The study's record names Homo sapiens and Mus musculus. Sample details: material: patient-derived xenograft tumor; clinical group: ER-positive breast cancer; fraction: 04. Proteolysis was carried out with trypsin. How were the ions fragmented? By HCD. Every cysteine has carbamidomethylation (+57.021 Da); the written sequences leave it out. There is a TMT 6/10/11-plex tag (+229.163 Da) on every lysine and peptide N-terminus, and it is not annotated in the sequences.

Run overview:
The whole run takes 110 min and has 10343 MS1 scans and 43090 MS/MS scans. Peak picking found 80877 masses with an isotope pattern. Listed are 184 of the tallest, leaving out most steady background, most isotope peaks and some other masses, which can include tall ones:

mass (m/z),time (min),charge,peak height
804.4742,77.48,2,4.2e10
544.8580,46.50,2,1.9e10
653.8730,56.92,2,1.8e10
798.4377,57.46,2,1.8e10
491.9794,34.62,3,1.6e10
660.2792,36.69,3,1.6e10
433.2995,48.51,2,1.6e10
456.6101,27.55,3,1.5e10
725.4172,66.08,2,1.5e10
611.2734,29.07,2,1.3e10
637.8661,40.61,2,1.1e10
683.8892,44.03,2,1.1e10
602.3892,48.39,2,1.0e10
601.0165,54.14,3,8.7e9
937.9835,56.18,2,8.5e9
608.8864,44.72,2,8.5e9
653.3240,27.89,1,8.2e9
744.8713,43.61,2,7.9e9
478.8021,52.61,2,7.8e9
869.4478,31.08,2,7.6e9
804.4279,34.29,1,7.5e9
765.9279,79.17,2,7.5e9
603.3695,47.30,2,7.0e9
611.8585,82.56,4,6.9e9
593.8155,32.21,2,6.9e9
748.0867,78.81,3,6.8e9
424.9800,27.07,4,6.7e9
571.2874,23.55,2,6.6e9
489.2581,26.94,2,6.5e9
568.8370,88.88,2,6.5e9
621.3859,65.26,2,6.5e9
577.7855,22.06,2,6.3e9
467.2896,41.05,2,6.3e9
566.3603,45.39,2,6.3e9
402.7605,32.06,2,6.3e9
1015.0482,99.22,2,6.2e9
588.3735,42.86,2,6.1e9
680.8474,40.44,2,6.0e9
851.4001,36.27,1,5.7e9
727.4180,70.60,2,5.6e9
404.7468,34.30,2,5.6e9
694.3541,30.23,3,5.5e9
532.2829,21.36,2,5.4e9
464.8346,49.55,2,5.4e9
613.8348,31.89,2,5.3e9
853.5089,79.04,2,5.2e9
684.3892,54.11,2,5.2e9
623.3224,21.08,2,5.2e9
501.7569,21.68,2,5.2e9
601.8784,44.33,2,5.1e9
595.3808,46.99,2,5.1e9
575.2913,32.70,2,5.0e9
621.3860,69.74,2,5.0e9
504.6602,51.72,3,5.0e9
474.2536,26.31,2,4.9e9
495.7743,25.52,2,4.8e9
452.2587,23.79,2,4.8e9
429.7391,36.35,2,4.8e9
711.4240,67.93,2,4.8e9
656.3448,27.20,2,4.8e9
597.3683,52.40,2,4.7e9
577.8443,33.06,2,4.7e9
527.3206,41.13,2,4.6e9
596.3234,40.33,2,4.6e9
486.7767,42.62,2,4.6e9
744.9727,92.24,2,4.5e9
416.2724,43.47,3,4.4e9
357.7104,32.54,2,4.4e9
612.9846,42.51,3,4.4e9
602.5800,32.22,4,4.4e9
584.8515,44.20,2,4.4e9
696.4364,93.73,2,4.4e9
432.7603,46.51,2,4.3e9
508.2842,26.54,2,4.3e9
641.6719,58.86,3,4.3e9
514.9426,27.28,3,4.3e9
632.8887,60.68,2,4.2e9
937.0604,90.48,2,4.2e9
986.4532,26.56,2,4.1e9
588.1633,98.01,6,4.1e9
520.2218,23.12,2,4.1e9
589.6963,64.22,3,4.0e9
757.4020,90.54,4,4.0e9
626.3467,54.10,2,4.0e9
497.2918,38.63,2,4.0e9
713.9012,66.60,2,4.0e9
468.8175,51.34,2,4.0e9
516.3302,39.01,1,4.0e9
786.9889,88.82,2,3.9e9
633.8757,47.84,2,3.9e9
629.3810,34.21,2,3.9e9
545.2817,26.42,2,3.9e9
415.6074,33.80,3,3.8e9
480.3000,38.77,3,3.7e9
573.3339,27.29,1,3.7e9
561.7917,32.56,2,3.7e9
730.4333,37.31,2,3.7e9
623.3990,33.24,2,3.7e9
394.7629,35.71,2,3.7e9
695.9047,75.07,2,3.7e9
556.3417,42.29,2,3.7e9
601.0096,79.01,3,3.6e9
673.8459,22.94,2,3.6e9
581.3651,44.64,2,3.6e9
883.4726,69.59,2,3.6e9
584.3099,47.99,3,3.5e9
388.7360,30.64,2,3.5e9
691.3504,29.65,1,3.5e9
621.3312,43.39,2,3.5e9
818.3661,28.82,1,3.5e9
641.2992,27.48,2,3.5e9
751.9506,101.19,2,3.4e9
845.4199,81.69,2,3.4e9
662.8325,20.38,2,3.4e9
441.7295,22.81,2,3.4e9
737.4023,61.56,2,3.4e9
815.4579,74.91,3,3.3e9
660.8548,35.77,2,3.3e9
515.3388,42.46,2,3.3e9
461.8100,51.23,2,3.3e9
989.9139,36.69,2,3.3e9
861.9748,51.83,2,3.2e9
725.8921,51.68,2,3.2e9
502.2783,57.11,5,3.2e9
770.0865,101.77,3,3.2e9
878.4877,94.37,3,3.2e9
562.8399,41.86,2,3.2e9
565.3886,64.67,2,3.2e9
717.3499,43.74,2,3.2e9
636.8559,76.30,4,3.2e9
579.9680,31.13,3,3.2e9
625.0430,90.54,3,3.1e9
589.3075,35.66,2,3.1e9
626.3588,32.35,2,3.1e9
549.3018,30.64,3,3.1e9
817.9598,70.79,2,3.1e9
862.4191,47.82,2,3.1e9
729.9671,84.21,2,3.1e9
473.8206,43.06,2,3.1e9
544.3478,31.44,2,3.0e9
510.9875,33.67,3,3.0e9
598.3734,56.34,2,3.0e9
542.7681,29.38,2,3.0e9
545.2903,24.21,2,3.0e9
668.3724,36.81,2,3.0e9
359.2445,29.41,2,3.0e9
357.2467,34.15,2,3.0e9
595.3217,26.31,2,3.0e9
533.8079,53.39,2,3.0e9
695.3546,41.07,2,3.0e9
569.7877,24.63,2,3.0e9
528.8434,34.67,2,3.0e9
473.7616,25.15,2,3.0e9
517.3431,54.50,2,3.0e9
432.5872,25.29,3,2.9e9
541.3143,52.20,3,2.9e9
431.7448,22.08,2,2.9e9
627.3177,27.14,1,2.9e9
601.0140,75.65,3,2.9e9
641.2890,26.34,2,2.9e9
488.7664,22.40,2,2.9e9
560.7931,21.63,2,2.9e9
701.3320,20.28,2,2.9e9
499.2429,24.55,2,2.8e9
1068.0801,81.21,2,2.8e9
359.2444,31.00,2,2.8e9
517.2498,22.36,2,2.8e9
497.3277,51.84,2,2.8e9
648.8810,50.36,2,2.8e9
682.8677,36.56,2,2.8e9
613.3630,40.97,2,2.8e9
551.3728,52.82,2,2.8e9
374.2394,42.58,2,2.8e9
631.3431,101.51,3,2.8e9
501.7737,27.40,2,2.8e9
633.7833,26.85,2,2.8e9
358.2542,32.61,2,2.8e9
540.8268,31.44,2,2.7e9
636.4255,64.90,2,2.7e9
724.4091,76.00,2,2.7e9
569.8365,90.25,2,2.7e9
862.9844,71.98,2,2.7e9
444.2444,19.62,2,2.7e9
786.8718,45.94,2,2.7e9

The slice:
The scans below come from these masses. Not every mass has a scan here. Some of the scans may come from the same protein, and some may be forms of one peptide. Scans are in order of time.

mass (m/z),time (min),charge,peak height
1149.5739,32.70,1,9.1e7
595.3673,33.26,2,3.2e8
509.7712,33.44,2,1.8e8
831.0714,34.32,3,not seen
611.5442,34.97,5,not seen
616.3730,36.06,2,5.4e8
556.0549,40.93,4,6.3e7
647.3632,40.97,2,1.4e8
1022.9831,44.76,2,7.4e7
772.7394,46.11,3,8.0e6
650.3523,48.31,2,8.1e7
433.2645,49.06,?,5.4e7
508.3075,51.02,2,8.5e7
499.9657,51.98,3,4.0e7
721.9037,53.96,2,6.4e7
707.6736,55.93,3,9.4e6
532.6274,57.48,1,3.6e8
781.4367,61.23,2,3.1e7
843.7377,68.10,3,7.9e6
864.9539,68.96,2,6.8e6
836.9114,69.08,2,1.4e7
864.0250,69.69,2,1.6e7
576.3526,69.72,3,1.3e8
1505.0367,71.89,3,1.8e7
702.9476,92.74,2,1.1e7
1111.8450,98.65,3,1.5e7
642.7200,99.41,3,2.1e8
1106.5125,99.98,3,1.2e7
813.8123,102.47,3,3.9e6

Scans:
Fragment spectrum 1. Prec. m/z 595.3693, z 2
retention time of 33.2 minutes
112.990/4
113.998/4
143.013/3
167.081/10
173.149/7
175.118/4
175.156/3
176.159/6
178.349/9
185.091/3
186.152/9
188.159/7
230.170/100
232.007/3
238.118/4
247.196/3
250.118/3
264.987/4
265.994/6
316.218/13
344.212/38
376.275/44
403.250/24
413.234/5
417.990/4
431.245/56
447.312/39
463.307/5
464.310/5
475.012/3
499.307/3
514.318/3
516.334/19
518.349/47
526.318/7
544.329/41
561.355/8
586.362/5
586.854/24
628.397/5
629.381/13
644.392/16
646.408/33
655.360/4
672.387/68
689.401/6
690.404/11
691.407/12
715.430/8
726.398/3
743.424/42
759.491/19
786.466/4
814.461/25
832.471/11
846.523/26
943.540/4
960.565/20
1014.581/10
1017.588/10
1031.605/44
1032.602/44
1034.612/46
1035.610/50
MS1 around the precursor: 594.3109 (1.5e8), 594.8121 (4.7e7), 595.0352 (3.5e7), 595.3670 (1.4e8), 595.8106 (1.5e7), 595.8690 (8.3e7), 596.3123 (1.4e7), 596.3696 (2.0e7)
Leading candidate: NSLQAAK
Reliability: 99%
From: Transport and Golgi organization protein 1 homolog (MIA3, Q5JRA6, Homo sapiens)
Fragment ions: 376.28 is y1, 447.31 is y2, 518.35 is y3, 646.41 is y4, 759.49 is y5, 846.52 is y6, 344.21 is b1, 431.25 is b2, 544.33 is b3, 672.39 is b4, 743.42 is b5, 814.46 is b6, 628.40 is y4-H2O, 629.38 is y4-NH3, 413.23 is b2-H2O, 526.32 is b3-H2O, 655.36 is b4-NH3, 726.40 is b5-NH3, 316.22 is a1, 403.25 is a2, 516.33 is a3, 644.39 is a4, 715.43 is a5, 786.47 is a6, 586.36 is prec-H2O²⁺, 586.85 is prec-NH3²⁺, 230.17 is cleaved tag

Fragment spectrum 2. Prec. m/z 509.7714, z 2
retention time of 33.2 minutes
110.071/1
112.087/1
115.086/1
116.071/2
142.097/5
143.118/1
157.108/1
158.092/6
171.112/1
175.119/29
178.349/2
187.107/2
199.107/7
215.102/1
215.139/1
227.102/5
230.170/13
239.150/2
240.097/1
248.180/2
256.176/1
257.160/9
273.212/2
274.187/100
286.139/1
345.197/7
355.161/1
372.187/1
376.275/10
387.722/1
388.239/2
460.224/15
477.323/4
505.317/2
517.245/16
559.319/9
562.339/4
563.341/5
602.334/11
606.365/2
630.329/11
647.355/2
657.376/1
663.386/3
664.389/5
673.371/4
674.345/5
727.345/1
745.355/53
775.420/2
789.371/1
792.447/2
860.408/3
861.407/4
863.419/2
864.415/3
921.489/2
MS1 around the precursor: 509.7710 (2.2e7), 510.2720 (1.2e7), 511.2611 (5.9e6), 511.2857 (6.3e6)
Leading candidate: DDGIDVR
Reliability: 70%
Runners-up: DDGLDVR 25%
From: E3 ubiquitin-protein ligase HECTD3 (HECTD3, Q5T447, Homo sapiens) (or a close relative)
Fragment ions (best match): 175.12 is y1, 274.19 is y2, 559.32 is y5, 674.35 is y6, 345.20 is b1, 460.22 is b2, 517.25 is b3, 630.33 is b4, 745.36 is b5, 157.11 is y1-H2O, 158.09 is y1-NH3, 256.18 is y2-H2O, 257.16 is y2-NH3, 372.19 is y3-NH3, 727.35 is b5-H2O, 602.33 is a4, 143.12 is int GI-CO, 171.11 is int GI, 187.11 is int DV-CO, 215.10 is int DV, 286.14 is int DGI, 112.09 is R-NH3 immonium, 230.17 is cleaved tag

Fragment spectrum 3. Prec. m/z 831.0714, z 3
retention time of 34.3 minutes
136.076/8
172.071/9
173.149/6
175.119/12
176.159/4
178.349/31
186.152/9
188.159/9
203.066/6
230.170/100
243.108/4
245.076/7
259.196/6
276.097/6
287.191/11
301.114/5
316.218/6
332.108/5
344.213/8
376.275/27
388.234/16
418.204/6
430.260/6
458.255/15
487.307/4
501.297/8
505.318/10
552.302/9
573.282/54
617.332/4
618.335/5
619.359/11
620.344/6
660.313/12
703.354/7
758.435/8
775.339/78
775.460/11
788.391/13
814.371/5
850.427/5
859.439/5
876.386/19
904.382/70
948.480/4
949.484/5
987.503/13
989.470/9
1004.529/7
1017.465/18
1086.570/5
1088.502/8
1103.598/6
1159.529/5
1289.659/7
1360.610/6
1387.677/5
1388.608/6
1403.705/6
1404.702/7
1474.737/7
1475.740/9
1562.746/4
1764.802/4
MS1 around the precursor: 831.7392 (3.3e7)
Leading candidate: GGNDSDELANGEVGGDRNEK
Reliability: 99%
From: Transport and Golgi organization protein 1 homolog (MIA3, Q5JRA6, Homo sapiens)
Fragment ions: 376.28 is y1, 505.32 is y2, 619.36 is y3, 775.46 is y4, 388.23 is y4²⁺, 1004.53 is y7, 1103.60 is y8, 552.30 is y8²⁺, 1289.66 is y10, 1403.71 is y11, 1474.74 is y12, 287.19 is b1, 344.21 is b2, 458.26 is b3, 573.28 is b4, 660.31 is b5, 775.34 is b6, 904.38 is b7, 1017.47 is b8, 1088.50 is b9, 1388.61 is b12, 487.31 is y2-H2O, 758.44 is y4-NH3, 987.50 is y7-NH3, 1086.57 is y8-NH3, 850.43 is y14-NH3²⁺, 259.20 is a1, 316.22 is a2, 430.26 is a3, 876.39 is a7, 989.47 is a8, 1360.61 is a12, 172.07 is int GN, 203.07 is int DS, 243.11 is int ANG, 245.08 is int DE, 301.11 is int NGE, 332.11 is int SDE, 230.17 is cleaved tag, 1404.70 is y11 13C, 1475.74 is y12 13C

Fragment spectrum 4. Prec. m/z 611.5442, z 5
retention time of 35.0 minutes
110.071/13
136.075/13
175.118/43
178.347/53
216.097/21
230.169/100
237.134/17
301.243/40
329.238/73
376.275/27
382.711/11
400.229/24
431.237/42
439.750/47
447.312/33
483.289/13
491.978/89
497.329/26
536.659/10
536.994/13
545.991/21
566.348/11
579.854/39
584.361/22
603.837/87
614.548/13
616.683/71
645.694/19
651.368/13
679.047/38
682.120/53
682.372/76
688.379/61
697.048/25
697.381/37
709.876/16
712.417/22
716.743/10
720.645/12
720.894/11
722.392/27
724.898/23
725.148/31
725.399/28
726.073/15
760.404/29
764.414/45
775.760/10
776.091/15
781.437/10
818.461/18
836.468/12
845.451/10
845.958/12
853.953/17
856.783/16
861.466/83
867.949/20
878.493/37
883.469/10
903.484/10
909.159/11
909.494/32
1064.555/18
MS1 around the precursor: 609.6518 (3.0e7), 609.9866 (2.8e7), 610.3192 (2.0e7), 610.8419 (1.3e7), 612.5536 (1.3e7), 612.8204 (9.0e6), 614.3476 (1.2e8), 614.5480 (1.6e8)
Leading candidate: VPASQPRPESKPDSQIPPQRPQR
Reliability: 99%
From: Ras GTPase-activating protein-binding protein 1 (G3bp1, P97855, Mus musculus)
Fragment ions: 175.12 is y1, 400.23 is y3, 781.44 is y6, 878.49 is y7, 439.75 is y7²⁺, 603.84 is y10²⁺, 709.88 is y12²⁺, 697.05 is y16³⁺, 909.16 is y22³⁺, 329.24 is b1, 497.33 is b3, 584.36 is b4, 712.42 is b5, 483.29 is b7²⁺, 545.99 is b11³⁺, 616.68 is b13³⁺, 645.69 is b14³⁺, 688.38 is b15³⁺, 726.07 is b16³⁺, 764.41 is y6-NH3, 382.71 is y6-NH3²⁺, 861.47 is y7-NH3, 431.24 is y7-NH3²⁺, 566.35 is b4-H2O, 301.24 is a1, 216.10 is int SQ, 883.47 is int PESKPD, 230.17 is cleaved tag, 697.38 is y16³⁺ 13C, 909.49 is y22³⁺ 13C

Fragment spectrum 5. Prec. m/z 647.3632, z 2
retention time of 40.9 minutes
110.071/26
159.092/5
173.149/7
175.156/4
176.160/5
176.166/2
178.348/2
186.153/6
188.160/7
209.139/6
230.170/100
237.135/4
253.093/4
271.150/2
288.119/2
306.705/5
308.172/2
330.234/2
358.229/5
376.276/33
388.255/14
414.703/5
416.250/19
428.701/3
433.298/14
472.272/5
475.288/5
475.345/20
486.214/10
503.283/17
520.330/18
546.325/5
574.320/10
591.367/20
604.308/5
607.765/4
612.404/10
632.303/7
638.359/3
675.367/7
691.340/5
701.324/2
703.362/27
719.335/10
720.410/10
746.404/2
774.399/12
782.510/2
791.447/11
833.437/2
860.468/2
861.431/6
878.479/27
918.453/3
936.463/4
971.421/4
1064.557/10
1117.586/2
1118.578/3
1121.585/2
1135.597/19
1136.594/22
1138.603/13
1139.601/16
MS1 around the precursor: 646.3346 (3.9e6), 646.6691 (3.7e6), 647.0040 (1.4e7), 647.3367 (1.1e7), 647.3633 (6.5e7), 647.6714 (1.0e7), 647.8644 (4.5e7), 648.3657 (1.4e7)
Leading candidate: WSAEASGK
Reliability: 99%
From: Transport and Golgi organization protein 1 homolog (MIA3, Q5JRA6, Homo sapiens)
Fragment ions: 376.28 is y1, 433.30 is y2, 520.33 is y3, 591.37 is y4, 720.41 is y5, 791.45 is y6, 878.48 is y7, 416.25 is b1, 503.28 is b2, 574.32 is b3, 703.36 is b4, 774.40 is b5, 861.43 is b6, 918.45 is b7, 860.47 is y7-H2O, 388.26 is a1, 475.29 is a2, 546.33 is a3, 675.37 is a4, 746.40 is a5, 833.44 is a6, 638.36 is prec-H2O²⁺, 288.12 is int SAE, 159.09 is W immonium, 230.17 is cleaved tag

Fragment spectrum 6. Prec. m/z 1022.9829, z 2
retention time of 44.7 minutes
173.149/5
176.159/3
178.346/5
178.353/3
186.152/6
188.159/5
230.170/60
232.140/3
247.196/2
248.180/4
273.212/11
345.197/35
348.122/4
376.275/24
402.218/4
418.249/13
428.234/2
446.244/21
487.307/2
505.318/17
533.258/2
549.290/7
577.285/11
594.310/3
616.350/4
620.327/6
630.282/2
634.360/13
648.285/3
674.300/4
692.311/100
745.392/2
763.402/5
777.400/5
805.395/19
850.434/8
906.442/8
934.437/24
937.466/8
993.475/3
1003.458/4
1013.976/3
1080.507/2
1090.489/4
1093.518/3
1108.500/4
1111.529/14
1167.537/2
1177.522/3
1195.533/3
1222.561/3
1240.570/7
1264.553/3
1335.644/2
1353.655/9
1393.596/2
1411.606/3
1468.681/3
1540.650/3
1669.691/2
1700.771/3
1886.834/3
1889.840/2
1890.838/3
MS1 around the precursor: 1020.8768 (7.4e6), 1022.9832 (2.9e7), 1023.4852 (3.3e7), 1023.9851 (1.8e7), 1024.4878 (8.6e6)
Leading candidate: DTMDLESSSSEEEK
Reliability: 99%
From: Transport and Golgi organization protein 1 homolog (MIA3, Q5JRA6, Homo sapiens)
Fragment ions: 376.28 is y1, 505.32 is y2, 634.36 is y3, 763.40 is y4, 850.43 is y5, 937.47 is y6, 1111.53 is y8, 1240.57 is y9, 1353.66 is y10, 1468.68 is y11, 1700.77 is y13, 345.20 is b1, 446.24 is b2, 577.29 is b3, 692.31 is b4, 805.40 is b5, 934.44 is b6, 1108.50 is b8, 1195.53 is b9, 1411.61 is b11, 1540.65 is b12, 1669.69 is b13, 487.31 is y2-H2O, 616.35 is y3-H2O, 745.39 is y4-H2O, 1093.52 is y8-H2O, 1222.56 is y9-H2O, 1335.64 is y10-H2O, 428.23 is b2-H2O, 674.30 is b4-H2O, 1003.46 is b7-H2O, 1090.49 is b8-H2O, 1177.52 is b9-H2O, 1264.55 is b10-H2O, 1393.60 is b11-H2O, 418.25 is a2, 549.29 is a3, 777.40 is a5, 906.44 is a6, 1080.51 is a8, 1167.54 is a9, 1013.98 is prec-H2O²⁺, 348.12 is int TMD, 230.17 is cleaved tag

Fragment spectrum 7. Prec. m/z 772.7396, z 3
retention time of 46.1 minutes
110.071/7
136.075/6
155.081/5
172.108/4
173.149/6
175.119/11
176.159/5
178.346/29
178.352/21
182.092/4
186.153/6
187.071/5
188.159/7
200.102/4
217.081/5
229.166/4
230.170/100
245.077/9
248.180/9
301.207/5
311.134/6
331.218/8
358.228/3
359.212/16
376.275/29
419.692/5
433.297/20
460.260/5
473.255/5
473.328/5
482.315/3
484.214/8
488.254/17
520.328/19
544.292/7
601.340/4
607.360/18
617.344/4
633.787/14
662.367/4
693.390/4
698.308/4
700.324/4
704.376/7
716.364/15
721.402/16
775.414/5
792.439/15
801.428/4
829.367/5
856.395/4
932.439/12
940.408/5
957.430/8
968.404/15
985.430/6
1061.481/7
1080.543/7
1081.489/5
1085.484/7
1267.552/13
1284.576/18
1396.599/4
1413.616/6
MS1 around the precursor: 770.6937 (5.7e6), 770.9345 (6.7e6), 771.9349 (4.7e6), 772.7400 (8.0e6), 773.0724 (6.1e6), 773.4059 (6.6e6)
Leading candidate: EELDTDEYEETKK
Reliability: 90%
From: Protein LZIC (LZIC, Q8WZA0, Homo sapiens)
Fragment ions: 376.28 is y1, 482.32 is y4²⁺, 359.21 is b1, 488.25 is b2, 601.34 is b3, 716.36 is b4, 932.44 is b6, 1061.48 is b7, 331.22 is a1, 460.26 is a2, 136.08 is Y immonium, 230.17 is cleaved tag

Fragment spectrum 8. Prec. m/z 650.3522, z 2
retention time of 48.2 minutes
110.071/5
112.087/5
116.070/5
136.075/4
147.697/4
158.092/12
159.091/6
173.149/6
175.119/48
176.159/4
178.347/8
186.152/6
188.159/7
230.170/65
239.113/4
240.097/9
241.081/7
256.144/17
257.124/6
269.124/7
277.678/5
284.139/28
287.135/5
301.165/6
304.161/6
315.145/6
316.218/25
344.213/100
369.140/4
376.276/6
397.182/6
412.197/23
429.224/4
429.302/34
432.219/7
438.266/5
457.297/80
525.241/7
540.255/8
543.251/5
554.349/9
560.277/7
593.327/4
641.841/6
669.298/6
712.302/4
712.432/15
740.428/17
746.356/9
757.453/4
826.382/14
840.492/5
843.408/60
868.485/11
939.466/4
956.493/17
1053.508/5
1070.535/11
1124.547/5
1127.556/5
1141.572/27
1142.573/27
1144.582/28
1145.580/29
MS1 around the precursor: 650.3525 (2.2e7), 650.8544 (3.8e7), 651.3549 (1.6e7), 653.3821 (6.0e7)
Leading candidate: NLPWQQER
Reliability: 99%
From: Transport and Golgi organization protein 1 homolog (MIA3, Q5JRA6, Homo sapiens)
Fragment ions: 175.12 is y1, 304.16 is y2, 432.22 is y3, 560.28 is y4, 746.36 is y5, 843.41 is y6, 956.49 is y7, 344.21 is b1, 457.30 is b2, 554.35 is b3, 740.43 is b4, 868.49 is b5, 158.09 is y1-NH3, 287.14 is y2-NH3, 543.25 is y4-NH3, 826.38 is y6-NH3, 939.47 is y7-NH3, 316.22 is a1, 429.30 is a2, 712.43 is a4, 840.49 is a5, 641.84 is prec-NH3²⁺, 256.14 is int PW-CO, 257.12 is int QQ, 284.14 is int PW, 315.15 is int WQ, 412.20 is int PWQ, 540.26 is int PWQQ, 669.30 is int PWQQE, 112.09 is R-NH3 immonium, 159.09 is W immonium, 230.17 is cleaved tag

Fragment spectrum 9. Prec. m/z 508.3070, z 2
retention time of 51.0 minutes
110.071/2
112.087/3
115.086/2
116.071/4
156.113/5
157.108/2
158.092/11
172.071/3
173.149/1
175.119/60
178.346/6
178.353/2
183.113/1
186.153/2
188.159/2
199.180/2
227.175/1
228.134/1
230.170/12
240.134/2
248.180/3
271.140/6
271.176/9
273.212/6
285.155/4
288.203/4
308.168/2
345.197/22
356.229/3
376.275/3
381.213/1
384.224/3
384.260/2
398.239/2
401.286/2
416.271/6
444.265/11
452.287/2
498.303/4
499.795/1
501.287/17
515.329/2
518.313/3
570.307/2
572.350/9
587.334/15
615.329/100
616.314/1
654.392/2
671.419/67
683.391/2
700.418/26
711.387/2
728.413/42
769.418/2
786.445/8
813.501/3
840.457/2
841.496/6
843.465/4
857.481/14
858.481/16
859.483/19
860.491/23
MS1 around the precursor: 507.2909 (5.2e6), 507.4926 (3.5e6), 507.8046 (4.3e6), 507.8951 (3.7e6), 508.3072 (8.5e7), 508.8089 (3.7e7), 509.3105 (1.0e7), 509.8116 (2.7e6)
Leading candidate: DVGNLLR
Reliability: 99%
From: Structural maintenance of chromosomes protein 4 (SMC4, Q9NTJ3, Homo sapiens)
Fragment ions: 175.12 is y1, 288.20 is y2, 401.29 is y3, 515.33 is y4, 572.35 is y5, 671.42 is y6, 345.20 is b1, 444.27 is b2, 501.29 is b3, 615.33 is b4, 728.41 is b5, 841.50 is b6, 157.11 is y1-H2O, 158.09 is y1-NH3, 271.18 is y2-NH3, 384.26 is y3-NH3, 498.30 is y4-NH3, 654.39 is y6-NH3, 711.39 is b5-NH3, 416.27 is a2, 587.33 is a4, 700.42 is a5, 813.50 is a6, 499.80 is prec-NH3²⁺, 172.07 is int GN, 199.18 is int LL-CO, 227.18 is int LL, 228.13 is int NL, 271.14 is int VGN, 285.16 is int GNL, 384.22 is int VGNL, 398.24 is int GNLL, 112.09 is R-NH3 immonium, 230.17 is cleaved tag

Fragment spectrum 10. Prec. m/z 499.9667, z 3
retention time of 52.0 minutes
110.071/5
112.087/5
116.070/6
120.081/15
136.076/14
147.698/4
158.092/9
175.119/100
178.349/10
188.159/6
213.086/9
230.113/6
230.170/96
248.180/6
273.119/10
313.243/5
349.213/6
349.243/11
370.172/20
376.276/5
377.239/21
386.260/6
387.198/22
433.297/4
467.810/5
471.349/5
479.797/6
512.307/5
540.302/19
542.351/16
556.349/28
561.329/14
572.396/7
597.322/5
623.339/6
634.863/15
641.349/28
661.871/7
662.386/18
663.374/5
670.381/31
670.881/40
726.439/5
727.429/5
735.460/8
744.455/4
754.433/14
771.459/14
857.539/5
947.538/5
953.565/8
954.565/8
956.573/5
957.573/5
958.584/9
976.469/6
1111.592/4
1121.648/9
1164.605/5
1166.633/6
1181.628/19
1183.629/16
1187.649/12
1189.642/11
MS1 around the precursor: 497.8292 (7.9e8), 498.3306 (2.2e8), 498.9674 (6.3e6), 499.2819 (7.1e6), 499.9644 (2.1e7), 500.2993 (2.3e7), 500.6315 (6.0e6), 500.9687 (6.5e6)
Leading candidate: FYTLKPDR
Reliability: 99%
From: NmrA-like family domain-containing protein 1 (Nmral1, Q8K2T1, Mus musculus)
Fragment ions: 175.12 is y1, 387.20 is y3, 744.46 is y4, 857.54 is y5, 958.58 is y6, 479.80 is y6²⁺, 1121.65 is y7, 561.33 is y7²⁺, 377.24 is b1, 540.30 is b2, 641.35 is b3, 754.43 is b4, 556.35 is b5²⁺, 662.39 is b7²⁺, 158.09 is y1-NH3, 273.12 is y2-NH3, 370.17 is y3-NH3, 726.44 is y4-H2O, 727.43 is y4-NH3, 623.34 is b3-H2O, 349.24 is a1, 512.31 is a2, 213.09 is int PD, 471.35 is int LK, 572.40 is int TLK, 735.46 is int YTLK, 112.09 is R-NH3 immonium, 120.08 is F immonium, 136.08 is Y immonium, 230.17 is cleaved tag

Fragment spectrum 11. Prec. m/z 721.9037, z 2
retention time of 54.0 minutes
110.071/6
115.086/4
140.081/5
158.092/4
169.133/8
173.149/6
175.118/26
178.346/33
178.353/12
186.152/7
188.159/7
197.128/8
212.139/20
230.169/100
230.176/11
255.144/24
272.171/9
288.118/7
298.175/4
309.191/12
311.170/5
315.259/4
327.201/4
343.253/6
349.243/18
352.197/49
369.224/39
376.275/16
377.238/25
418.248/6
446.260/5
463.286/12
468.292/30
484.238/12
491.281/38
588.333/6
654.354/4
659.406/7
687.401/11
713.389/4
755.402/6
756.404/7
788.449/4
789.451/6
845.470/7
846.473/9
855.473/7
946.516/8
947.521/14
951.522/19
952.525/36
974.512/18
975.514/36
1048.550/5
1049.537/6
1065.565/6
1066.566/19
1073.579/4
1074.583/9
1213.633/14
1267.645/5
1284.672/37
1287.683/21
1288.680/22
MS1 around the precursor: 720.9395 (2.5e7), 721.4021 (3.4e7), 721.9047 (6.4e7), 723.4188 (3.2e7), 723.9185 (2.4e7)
Leading candidate: no reliable match
Part of the spectrum fits: FNPVTGEVPPR, 2+, precursor 721.40. Ions: 175.12 is y1, 272.17 is y2, 369.22 is y3, 468.29 is y4, 491.28 is b2, 588.33 is b3, 654.35 is y6, 687.40 is b4, 755.40 is y7, 788.45 is b5, 845.47 is b6, 951.52 is y9, 974.51 is b7, 1065.57 is y10, 1073.58 is b8

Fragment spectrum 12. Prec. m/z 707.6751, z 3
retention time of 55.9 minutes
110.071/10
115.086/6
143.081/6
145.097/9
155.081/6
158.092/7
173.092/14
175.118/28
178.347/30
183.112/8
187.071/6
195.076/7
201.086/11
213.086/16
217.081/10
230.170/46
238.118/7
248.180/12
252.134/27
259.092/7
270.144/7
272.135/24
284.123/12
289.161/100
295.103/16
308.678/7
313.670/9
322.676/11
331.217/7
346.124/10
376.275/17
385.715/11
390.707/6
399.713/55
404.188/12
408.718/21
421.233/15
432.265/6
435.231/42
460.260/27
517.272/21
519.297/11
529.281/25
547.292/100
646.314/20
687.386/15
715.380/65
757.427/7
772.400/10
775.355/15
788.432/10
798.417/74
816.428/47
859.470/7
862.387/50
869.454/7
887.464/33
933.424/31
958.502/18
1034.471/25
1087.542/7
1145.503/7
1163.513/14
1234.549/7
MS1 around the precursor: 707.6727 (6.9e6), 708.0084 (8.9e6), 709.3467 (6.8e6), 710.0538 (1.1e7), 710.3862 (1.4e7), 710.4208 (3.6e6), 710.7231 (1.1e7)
Leading candidate: TESPATAAETASEELDNR
Reliability: 99%
From: Structural maintenance of chromosomes protein 4 (SMC4, Q9NTJ3, Homo sapiens)
Fragment ions: 175.12 is y1, 289.16 is y2, 404.19 is y3, 517.27 is y4, 646.31 is y5, 775.36 is y6, 862.39 is y7, 933.42 is y8, 1034.47 is y9, 1163.51 is y10, 1234.55 is y11, 331.22 is b1, 460.26 is b2, 547.29 is b3, 715.38 is b5, 816.43 is b6, 887.46 is b7, 958.50 is b8, 1087.54 is b9, 158.09 is y1-NH3, 272.14 is y2-NH3, 1145.50 is y10-H2O, 529.28 is b3-H2O, 798.42 is b6-H2O, 869.45 is b7-H2O, 432.27 is a2, 519.30 is a3, 687.39 is a5, 788.43 is a6, 859.47 is a7, 115.09 is int AA-CO, 143.08 is int AA, 145.10 is int AT-CO, 155.08 is int AT-H2O, 173.09 is int AT, 201.09 is int AE, 217.08 is int ES, 252.13 is int PAT-H2O, 259.09 is int EE, 270.14 is int PAT, 346.12 is int SEE, 230.17 is cleaved tag

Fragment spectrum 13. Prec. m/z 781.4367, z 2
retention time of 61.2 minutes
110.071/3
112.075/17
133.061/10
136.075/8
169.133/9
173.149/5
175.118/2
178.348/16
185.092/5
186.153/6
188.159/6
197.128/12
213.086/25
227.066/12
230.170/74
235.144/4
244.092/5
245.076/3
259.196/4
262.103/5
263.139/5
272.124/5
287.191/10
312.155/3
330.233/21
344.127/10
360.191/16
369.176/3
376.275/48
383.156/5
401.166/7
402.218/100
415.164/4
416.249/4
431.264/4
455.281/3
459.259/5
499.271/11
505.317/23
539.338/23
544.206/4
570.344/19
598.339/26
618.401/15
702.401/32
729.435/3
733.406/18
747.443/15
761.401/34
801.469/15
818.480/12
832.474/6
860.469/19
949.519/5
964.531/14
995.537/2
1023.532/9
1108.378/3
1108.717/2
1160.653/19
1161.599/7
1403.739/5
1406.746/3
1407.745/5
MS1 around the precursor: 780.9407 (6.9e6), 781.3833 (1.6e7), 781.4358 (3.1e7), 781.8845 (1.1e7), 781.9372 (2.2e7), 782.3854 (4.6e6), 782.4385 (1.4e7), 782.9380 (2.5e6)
Leading candidate: GDPVYVYYK
Reliability: 99%
From: Transport and Golgi organization protein 1 homolog (MIA3, Q5JRA6, Homo sapiens)
Fragment ions: 376.28 is y1, 539.34 is y2, 702.40 is y3, 801.47 is y4, 964.53 is y5, 1160.65 is y7, 287.19 is b1, 402.22 is b2, 499.27 is b3, 598.34 is b4, 761.40 is b5, 860.47 is b6, 1023.53 is b7, 259.20 is a1, 570.34 is a4, 733.41 is a5, 832.47 is a6, 995.54 is a7, 169.13 is int PV-CO, 185.09 is int DP-CO, 197.13 is int PV, 213.09 is int DP, 235.14 is int VY-CO, 263.14 is int VY, 312.16 is int DPV, 360.19 is int PVY, 459.26 is int PVYV, 136.08 is Y immonium, 230.17 is cleaved tag

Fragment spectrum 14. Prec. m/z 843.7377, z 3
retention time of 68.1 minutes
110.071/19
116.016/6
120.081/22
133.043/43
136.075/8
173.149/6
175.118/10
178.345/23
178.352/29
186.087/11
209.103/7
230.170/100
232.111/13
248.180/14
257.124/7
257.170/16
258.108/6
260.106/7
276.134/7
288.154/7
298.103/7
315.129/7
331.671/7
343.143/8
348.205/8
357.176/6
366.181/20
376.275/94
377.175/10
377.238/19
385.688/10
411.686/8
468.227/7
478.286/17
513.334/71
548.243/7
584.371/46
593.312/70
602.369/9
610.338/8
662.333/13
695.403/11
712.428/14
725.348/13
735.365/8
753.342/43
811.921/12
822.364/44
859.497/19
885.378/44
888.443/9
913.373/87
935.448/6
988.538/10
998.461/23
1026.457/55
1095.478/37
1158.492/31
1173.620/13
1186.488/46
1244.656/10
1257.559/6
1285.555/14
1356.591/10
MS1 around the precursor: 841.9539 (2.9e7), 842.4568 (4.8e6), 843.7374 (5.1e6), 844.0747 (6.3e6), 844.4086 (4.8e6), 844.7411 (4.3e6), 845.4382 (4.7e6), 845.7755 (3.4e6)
Leading candidate: FTDCCLCVAGQEFQAHK
Reliability: 99%
From: Speckle-type POZ protein (SPOP, O43791, Homo sapiens)
Fragment ions: 376.28 is y1, 513.33 is y2, 257.17 is y2²⁺, 584.37 is y3, 712.43 is y4, 859.50 is y5, 988.54 is y6, 1173.62 is y8, 1244.66 is y9, 377.24 is b1, 478.29 is b2, 593.31 is b3, 753.34 is b4, 913.37 is b5, 1026.46 is b6, 1186.49 is b7, 1285.56 is b8, 1356.59 is b9, 695.40 is y4-NH3, 348.21 is y4-NH3²⁺, 725.35 is a4, 885.38 is a5, 998.46 is a6, 1158.49 is a7, 1257.56 is a8, 186.09 is int GQ, 209.10 is int AH, 232.11 is int CV-CO, 257.12 is int AGQ, 258.11 is int QE, 260.11 is int CV, 276.13 is int FQ, 315.13 is int GQE, 110.07 is H immonium, 120.08 is F immonium, 133.04 is C(cam) immonium, 230.17 is cleaved tag

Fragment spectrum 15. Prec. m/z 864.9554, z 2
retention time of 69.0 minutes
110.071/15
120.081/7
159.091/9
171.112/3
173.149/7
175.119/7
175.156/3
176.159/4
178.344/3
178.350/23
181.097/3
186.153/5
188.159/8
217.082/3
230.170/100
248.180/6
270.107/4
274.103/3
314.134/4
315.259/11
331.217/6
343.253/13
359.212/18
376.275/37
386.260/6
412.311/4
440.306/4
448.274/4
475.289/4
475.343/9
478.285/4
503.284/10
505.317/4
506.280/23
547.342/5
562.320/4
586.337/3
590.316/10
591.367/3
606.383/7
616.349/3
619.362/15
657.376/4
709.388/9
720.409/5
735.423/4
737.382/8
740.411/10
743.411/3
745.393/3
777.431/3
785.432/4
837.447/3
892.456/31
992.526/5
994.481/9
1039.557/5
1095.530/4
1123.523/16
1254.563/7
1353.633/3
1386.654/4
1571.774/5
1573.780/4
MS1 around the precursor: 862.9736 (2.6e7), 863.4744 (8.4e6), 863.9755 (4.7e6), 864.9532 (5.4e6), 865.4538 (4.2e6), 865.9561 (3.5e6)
Leading candidate: LCSFQEEMVK
Reliability: 99%
From: Hyaluronan mediated motility receptor (HMMR, O75330, Homo sapiens)
Fragment ions: 376.28 is y1, 475.34 is y2, 606.38 is y3, 735.42 is y4, 992.53 is y6, 1386.65 is y9, 343.25 is b1, 503.28 is b2, 590.32 is b3, 737.38 is b4, 994.48 is b6, 1123.52 is b7, 1254.56 is b8, 1353.63 is b9, 315.26 is a1, 475.29 is a2, 562.32 is a3, 709.39 is a4, 1095.53 is a7, 120.08 is F immonium, 230.17 is cleaved tag

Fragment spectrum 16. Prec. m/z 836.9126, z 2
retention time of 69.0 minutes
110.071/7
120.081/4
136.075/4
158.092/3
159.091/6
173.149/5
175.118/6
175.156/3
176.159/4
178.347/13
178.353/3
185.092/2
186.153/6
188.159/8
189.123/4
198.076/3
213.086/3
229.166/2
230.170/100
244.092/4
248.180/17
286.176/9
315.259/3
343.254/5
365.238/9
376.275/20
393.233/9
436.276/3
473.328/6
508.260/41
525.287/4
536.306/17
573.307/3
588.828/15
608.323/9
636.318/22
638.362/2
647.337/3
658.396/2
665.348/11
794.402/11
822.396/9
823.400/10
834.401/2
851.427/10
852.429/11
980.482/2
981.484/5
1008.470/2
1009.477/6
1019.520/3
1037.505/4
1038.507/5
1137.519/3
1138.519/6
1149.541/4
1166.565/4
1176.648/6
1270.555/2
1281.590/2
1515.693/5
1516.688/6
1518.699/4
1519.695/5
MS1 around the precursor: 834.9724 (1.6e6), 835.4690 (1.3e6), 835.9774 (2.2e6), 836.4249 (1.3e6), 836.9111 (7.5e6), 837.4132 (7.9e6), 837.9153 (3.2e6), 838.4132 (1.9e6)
Leading candidate: YDQWWECK
Reliability: 99%
From: E3 ubiquitin-protein ligase HECTD3 (HECTD3, Q5T447, Homo sapiens)
Fragment ions: 376.28 is y1, 536.31 is y2, 665.35 is y3, 851.43 is y4, 1037.51 is y5, 393.23 is b1, 508.26 is b2, 636.32 is b3, 822.40 is b4, 1008.47 is b5, 1137.52 is b6, 647.34 is y3-H2O, 834.40 is y4-NH3, 365.24 is a1, 608.32 is a3, 794.40 is a4, 980.48 is a5, 136.08 is Y immonium, 159.09 is W immonium, 230.17 is cleaved tag, 823.40 is b4 13C, 1038.51 is y5 13C

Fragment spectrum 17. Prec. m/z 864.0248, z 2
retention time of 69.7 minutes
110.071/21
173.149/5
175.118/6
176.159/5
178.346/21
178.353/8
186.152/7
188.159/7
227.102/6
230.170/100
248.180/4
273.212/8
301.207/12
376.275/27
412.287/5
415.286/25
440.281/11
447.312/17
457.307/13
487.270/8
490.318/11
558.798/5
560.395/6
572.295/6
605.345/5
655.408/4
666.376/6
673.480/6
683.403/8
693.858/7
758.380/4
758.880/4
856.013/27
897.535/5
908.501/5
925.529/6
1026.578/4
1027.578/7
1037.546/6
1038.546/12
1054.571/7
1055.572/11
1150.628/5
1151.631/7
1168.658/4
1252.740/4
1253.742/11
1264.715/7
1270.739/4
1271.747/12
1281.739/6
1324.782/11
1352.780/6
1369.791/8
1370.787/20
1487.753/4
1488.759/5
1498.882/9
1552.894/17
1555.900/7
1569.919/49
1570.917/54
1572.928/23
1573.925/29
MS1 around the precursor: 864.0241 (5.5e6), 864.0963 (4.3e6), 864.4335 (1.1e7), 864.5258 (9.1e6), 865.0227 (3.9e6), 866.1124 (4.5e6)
Leading candidate: ARPELEELLAK
Reliability: 99%
From: Large ribosomal subunit protein mL48 (MRPL48, Q96GC5, Homo sapiens)
Fragment ions: 376.28 is y1, 447.31 is y2, 560.40 is y3, 673.48 is y4, 1270.74 is y9, 301.21 is b1, 457.31 is b2, 683.40 is b4, 925.53 is b6, 1054.57 is b7, 1252.74 is y9-H2O, 440.28 is b2-NH3, 666.38 is b4-NH3, 908.50 is b6-NH3, 1037.55 is b7-NH3, 1150.63 is b8-NH3, 273.21 is a1, 655.41 is a4, 897.54 is a6, 1026.58 is a7, 230.17 is cleaved tag, 1151.63 is b8-NH3 13C

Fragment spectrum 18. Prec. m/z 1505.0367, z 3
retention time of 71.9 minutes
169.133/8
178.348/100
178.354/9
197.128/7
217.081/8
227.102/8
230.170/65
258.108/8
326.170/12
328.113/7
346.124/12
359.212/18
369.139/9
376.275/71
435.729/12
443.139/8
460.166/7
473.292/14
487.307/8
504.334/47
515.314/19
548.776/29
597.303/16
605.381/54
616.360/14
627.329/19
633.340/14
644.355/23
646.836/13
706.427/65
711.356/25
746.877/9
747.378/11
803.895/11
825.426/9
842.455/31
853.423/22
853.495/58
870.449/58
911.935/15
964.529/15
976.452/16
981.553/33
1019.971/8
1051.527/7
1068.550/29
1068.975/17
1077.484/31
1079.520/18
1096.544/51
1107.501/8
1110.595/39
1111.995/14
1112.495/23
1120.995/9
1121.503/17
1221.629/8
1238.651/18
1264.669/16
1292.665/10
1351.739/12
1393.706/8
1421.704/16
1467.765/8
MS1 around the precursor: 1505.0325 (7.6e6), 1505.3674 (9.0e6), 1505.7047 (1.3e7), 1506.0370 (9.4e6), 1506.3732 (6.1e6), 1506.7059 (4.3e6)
Leading candidate: EREPEPEPVEANSEESDSVFSENTEDLQEQFTTQK
Reliability: 99%
From: Transport and Golgi organization protein 1 homolog (MIA3, Q5JRA6, Homo sapiens)
Fragment ions: 376.28 is y1, 504.33 is y2, 605.38 is y3, 706.43 is y4, 853.50 is y5, 981.55 is y6, 1110.60 is y7, 1238.65 is y8, 1351.74 is y9, 359.21 is b1, 515.31 is b2, 644.36 is b3, 870.45 is b5, 435.73 is b5²⁺, 1096.54 is b7, 548.78 is b7²⁺, 597.30 is b8²⁺, 1292.67 is b9, 646.84 is b9²⁺, 1421.70 is b10, 711.36 is b10²⁺, 746.88 is b11²⁺, 803.90 is b12²⁺, 911.94 is b14²⁺, 976.45 is b15²⁺, 1019.97 is b16²⁺, 1077.48 is b17²⁺, 1121.00 is b18²⁺, 487.31 is y2-NH3, 964.53 is y6-NH3, 1221.63 is y8-NH3, 627.33 is b3-NH3, 853.42 is b5-NH3, 1079.52 is b7-NH3, 1068.98 is b17-NH3²⁺, 1112.00 is b18-H2O²⁺, 1112.50 is b18-NH3²⁺, 616.36 is a3, 842.46 is a5, 1068.55 is a7, 1264.67 is a9, 1393.71 is a10, 169.13 is int PV-CO, 197.13 is int PV, 217.08 is int SE, 227.10 is int EP, 258.11 is int QE, 326.17 is int EPV, 328.11 is int SEE-H2O, 346.12 is int SEE, 460.17 is int NSEE, 230.17 is cleaved tag, 747.38 is b11²⁺ 13C, 1121.50 is b18²⁺ 13C

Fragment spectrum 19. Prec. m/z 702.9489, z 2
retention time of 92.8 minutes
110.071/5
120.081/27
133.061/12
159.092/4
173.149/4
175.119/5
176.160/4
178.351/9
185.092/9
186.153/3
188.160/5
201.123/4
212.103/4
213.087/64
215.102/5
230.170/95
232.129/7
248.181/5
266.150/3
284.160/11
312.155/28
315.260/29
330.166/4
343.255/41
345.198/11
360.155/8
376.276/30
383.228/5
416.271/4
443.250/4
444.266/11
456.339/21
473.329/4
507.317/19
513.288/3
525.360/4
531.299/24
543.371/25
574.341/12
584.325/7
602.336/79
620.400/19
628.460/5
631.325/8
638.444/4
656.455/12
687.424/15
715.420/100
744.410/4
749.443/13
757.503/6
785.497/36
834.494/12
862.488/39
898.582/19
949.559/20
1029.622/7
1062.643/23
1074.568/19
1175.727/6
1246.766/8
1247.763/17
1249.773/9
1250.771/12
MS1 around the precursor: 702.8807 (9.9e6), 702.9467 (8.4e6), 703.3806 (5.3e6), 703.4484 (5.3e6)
Leading candidate: ILSLELMK
Reliability: 99%
From: Hyaluronan mediated motility receptor (HMMR, O75330, Homo sapiens)
Fragment ions: 376.28 is y1, 507.32 is y2, 620.40 is y3, 749.44 is y4, 949.56 is y6, 1062.64 is y7, 343.26 is b1, 456.34 is b2, 543.37 is b3, 656.46 is b4, 785.50 is b5, 898.58 is b6, 1029.62 is b7, 525.36 is b3-H2O, 638.44 is b4-H2O, 315.26 is a1, 628.46 is a4, 757.50 is a5, 312.16 is int SLE-H2O, 330.17 is int SLE, 443.25 is int LSLE, 230.17 is cleaved tag

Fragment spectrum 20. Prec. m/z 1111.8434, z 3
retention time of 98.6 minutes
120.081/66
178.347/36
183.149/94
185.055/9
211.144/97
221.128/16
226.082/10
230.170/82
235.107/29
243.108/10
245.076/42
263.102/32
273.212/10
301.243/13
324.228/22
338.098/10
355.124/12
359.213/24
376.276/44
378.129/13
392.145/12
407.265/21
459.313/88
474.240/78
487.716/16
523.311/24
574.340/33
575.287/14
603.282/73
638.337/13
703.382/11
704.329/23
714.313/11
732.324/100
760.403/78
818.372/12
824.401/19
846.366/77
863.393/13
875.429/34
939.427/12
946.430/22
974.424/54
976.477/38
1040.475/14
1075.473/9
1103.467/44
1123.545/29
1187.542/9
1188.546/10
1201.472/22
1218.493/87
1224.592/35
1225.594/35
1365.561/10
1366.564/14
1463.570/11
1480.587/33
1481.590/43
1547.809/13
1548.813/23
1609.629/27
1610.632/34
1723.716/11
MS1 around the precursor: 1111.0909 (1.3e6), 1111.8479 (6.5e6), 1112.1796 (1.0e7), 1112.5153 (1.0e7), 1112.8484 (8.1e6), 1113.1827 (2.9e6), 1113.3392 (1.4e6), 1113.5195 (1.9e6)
Leading candidate: EDEENQEDFDELPLLTFTDGEDM[+15.9949]K
Reliability: 99%
From: Transport and Golgi organization protein 1 homolog (MIA3, Q5JRA6, Homo sapiens)
Fragment ions: 376.28 is y1, 523.31 is y2, 638.34 is y3, 824.40 is y5, 939.43 is y6, 1040.48 is y7, 1187.54 is y8, 359.21 is b1, 474.24 is b2, 603.28 is b3, 732.32 is b4, 846.37 is b5, 974.42 is b6, 1103.47 is b7, 1218.49 is b8, 1365.56 is b9, 1480.59 is b10, 1609.63 is b11, 459.31 is y2-CH4SO, 574.34 is y3-CH4SO, 703.38 is y4-CH4SO, 760.40 is y5-CH4SO, 875.43 is y6-CH4SO, 1123.55 is y8-CH4SO, 1224.59 is y9-CH4SO, 1547.81 is y12-CH4SO, 976.48 is y15-NH3²⁺, 714.31 is b4-H2O, 1201.47 is b8-NH3, 1463.57 is b10-NH3, 575.29 is a3, 704.33 is a4, 818.37 is a5, 946.43 is a6, 1075.47 is a7, 183.15 is int LP-CO, 211.14 is int LP, 235.11 is int DF-CO, 243.11 is int NQ, 245.08 is int DE, 263.10 is int DF, 324.23 is int LPL, 378.13 is int DFD, 392.15 is int EDF, 120.08 is F immonium, 230.17 is cleaved tag, 1188.55 is y8 13C, 1225.59 is y9-CH4SO 13C, 1366.56 is b9 13C, 1481.59 is b10 13C, 1548.81 is y12-CH4SO 13C, 1610.63 is b11 13C

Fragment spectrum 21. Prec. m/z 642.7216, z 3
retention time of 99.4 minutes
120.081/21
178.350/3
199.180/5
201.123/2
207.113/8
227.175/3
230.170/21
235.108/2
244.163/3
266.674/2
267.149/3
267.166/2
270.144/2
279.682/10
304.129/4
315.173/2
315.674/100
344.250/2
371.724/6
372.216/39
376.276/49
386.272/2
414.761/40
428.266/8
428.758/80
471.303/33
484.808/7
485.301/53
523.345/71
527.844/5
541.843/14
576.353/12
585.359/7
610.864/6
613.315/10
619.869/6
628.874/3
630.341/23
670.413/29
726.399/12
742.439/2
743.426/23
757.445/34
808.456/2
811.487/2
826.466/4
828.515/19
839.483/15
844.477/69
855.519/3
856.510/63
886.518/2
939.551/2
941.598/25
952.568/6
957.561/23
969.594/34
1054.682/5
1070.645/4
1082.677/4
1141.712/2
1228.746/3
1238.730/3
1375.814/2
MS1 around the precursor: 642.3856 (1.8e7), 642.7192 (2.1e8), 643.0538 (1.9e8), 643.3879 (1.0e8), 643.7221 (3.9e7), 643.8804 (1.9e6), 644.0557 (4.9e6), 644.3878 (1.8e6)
Leading candidate: REDLLIISSFFK
Reliability: 99%
From: Transport and Golgi organization protein 1 homolog (MIA3, Q5JRA6, Homo sapiens)
Fragment ions: 376.28 is y1, 523.35 is y2, 670.41 is y3, 757.45 is y4, 844.48 is y5, 957.56 is y6, 1070.65 is y7, 386.27 is b1, 630.34 is b3, 315.67 is b3²⁺, 743.43 is b4, 372.22 is b4²⁺, 856.51 is b5, 428.76 is b5²⁺, 969.59 is b6, 485.30 is b6²⁺, 1082.68 is b7, 541.84 is b7²⁺, 585.36 is b8²⁺, 628.87 is b9²⁺, 826.47 is y5-H2O, 939.55 is y6-H2O, 613.32 is b3-NH3, 726.40 is b4-NH3, 839.48 is b5-NH3, 952.57 is b6-NH3, 576.35 is b8-H2O²⁺, 1238.73 is b9-H2O, 619.87 is b9-H2O²⁺, 828.52 is a5, 941.60 is a6, 1054.68 is a7, 199.18 is int LL-CO, 201.12 is int IS, 207.11 is int SF-CO, 227.18 is int LL, 235.11 is int SF, 120.08 is F immonium, 230.17 is cleaved tag

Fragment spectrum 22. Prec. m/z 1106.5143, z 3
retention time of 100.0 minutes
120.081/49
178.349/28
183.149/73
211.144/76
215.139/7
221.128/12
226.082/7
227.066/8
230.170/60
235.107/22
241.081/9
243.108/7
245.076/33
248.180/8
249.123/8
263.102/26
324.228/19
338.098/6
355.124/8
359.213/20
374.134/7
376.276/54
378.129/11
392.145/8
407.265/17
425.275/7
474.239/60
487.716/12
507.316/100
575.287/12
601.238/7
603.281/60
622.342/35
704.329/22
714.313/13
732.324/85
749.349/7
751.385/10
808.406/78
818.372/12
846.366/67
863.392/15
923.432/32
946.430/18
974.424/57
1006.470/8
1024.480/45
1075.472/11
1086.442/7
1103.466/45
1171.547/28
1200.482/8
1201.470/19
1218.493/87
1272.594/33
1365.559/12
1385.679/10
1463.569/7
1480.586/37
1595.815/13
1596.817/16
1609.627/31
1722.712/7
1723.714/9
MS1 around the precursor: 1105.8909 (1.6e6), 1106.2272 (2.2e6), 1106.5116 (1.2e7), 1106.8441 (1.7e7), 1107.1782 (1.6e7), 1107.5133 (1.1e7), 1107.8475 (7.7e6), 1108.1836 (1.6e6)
Compared with scan 20, this peptide measures about 15.99 Da lighter. The peaks in common include that scan's b5, b6, b7, b8, b9, b10, b11 and y1. Moved by the same mass: that scan's y2 to 507.32, y3 to 622.34, y5 to 808.41, y6 to 923.43, y7 to 1024.48.
Leading candidate: EDEENQEDFDELPLLTFTDGEDMK
Reliability: 99%
From: Transport and Golgi organization protein 1 homolog (MIA3, Q5JRA6, Homo sapiens)
Fragment ions: 376.28 is y1, 507.32 is y2, 622.34 is y3, 751.39 is y4, 808.41 is y5, 923.43 is y6, 1024.48 is y7, 1171.55 is y8, 1272.59 is y9, 1385.68 is y10, 1595.82 is y12, 359.21 is b1, 474.24 is b2, 603.28 is b3, 732.32 is b4, 846.37 is b5, 974.42 is b6, 1103.47 is b7, 1218.49 is b8, 1365.56 is b9, 1480.59 is b10, 1609.63 is b11, 1722.71 is b12, 1006.47 is y7-H2O, 714.31 is b4-H2O, 1086.44 is b7-NH3, 1200.48 is b8-H2O, 1201.47 is b8-NH3, 1463.57 is b10-NH3, 575.29 is a3, 704.33 is a4, 818.37 is a5, 946.43 is a6, 1075.47 is a7, 183.15 is int LP-CO, 211.14 is int LP, 215.14 is int LT, 221.13 is int TF-CO, 227.07 is int DE-H2O, 235.11 is int DF-CO, 243.11 is int NQ, 245.08 is int DE, 249.12 is int TF, 263.10 is int DF, 324.23 is int LPL, 374.13 is int EDF-H2O, 378.13 is int DFD, 392.15 is int EDF, 425.28 is int PLLT, 120.08 is F immonium, 230.17 is cleaved tag, 1596.82 is y12 13C, 1723.71 is b12 13C

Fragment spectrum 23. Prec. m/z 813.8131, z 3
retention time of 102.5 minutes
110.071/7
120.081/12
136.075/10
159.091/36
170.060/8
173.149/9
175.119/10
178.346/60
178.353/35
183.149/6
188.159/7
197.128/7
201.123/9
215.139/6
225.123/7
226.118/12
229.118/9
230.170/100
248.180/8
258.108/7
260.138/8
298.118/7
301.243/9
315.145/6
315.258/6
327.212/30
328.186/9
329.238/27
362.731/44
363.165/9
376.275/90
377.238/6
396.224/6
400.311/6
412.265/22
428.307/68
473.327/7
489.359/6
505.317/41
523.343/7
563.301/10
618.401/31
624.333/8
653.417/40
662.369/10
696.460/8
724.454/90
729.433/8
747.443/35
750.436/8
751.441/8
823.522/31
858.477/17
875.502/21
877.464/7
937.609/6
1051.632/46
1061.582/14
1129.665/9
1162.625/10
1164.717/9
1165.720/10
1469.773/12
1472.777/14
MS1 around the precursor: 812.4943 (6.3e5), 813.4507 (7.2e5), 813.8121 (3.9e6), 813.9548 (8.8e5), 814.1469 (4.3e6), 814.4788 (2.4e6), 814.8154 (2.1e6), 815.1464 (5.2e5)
Leading candidate: VVPQAVLDLLTWQELEK
Reliability: 99%
From: E3 ubiquitin-protein ligase HECTD3 (HECTD3, Q5T447, Homo sapiens)
Fragment ions: 376.28 is y1, 505.32 is y2, 618.40 is y3, 747.44 is y4, 875.50 is y5, 1061.58 is y6, 1162.63 is y7, 329.24 is b1, 428.31 is b2, 653.42 is b4, 724.45 is b5, 823.52 is b6, 1051.63 is b8, 1164.72 is b9, 729.43 is y4-H2O, 301.24 is a1, 400.31 is a2, 696.46 is a5, 197.13 is int VP, 201.12 is int LD-CO, 215.14 is int LT, 226.12 is int PQ, 229.12 is int LD, 258.11 is int QE, 315.15 is int WQ, 328.19 is int VLD, 396.22 is int VPQA, 624.33 is int PQAVLD, 159.09 is W immonium, 230.17 is cleaved tag, 1165.72 is b9 13C

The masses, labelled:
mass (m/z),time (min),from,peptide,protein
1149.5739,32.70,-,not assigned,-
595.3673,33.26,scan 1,NSLQAAK,MIA3
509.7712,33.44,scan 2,DDGIDVR (I or L uncertain),HECTD3 (or a close relative)
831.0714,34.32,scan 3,GGNDSDELANGEVGGDRNEK,MIA3
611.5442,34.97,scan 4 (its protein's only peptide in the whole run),VPASQPRPESKPDSQIPPQRPQR,G3bp1 (rests on one peptide)
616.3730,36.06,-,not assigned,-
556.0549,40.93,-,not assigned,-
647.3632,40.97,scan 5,WSAEASGK,MIA3
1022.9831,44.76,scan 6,DTMDLESSSSEEEK,MIA3
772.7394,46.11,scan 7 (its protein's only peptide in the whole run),EELDTDEYEETKK,LZIC (rests on one peptide)
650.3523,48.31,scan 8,NLPWQQER,MIA3
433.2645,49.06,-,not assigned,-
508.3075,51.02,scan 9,DVGNLLR,SMC4
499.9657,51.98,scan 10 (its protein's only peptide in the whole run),FYTLKPDR,Nmral1 (rests on one peptide)
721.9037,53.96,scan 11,not assigned,-
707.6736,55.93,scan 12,TESPATAAETASEELDNR,SMC4
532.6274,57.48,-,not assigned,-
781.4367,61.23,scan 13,GDPVYVYYK,MIA3
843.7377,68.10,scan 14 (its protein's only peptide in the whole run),FTDCCLCVAGQEFQAHK,SPOP (rests on one peptide)
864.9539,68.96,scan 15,LCSFQEEMVK,HMMR
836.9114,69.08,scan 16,YDQWWECK,HECTD3
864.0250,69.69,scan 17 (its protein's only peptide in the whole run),ARPELEELLAK,MRPL48 (rests on one peptide)
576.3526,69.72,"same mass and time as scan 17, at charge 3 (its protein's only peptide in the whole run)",ARPELEELLAK,MRPL48 (rests on one peptide)
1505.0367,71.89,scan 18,EREPEPEPVEANSEESDSVFSENTEDLQEQFTTQK,MIA3
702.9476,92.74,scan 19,ILSLELMK,HMMR
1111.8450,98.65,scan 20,EDEENQEDFDELPLLTFTDGEDM[+15.9949]K,MIA3
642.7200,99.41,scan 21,REDLLIISSFFK,MIA3
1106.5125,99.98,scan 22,EDEENQEDFDELPLLTFTDGEDMK,MIA3
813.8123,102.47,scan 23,VVPQAVLDLLTWQELEK,HECTD3

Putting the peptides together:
- Scans 1, 3, 5, 6, 8, 13, 18, 20, 21 and 22: 9 peptides of Transport and Golgi organization protein 1 homolog (MIA3, Q5JRA6, Homo sapiens). These scans cover residues 69-77, 174-208, 317-340, 399-412, 654-661, 920-931, 1427-1446, 1500-1506 and 1716-1723 of its 1907 residues.
- Scans 2, 16 and 23: 3 peptides of E3 ubiquitin-protein ligase HECTD3 (HECTD3, Q5T447, Homo sapiens). These scans cover residues 358-364, 524-531 and 725-741 of its 861 residues. 1 of the peptides could also come from a close relative.
- Scans 9 and 12: 2 peptides of Structural maintenance of chromosomes protein 4 (SMC4, Q9NTJ3, Homo sapiens). These scans cover residues 39-56 and 208-214 of its 1288 residues.
- Scans 15 and 19: 2 peptides of Hyaluronan mediated motility receptor (HMMR, O75330, Homo sapiens). These scans cover residues 165-172 and 360-369 of its 724 residues.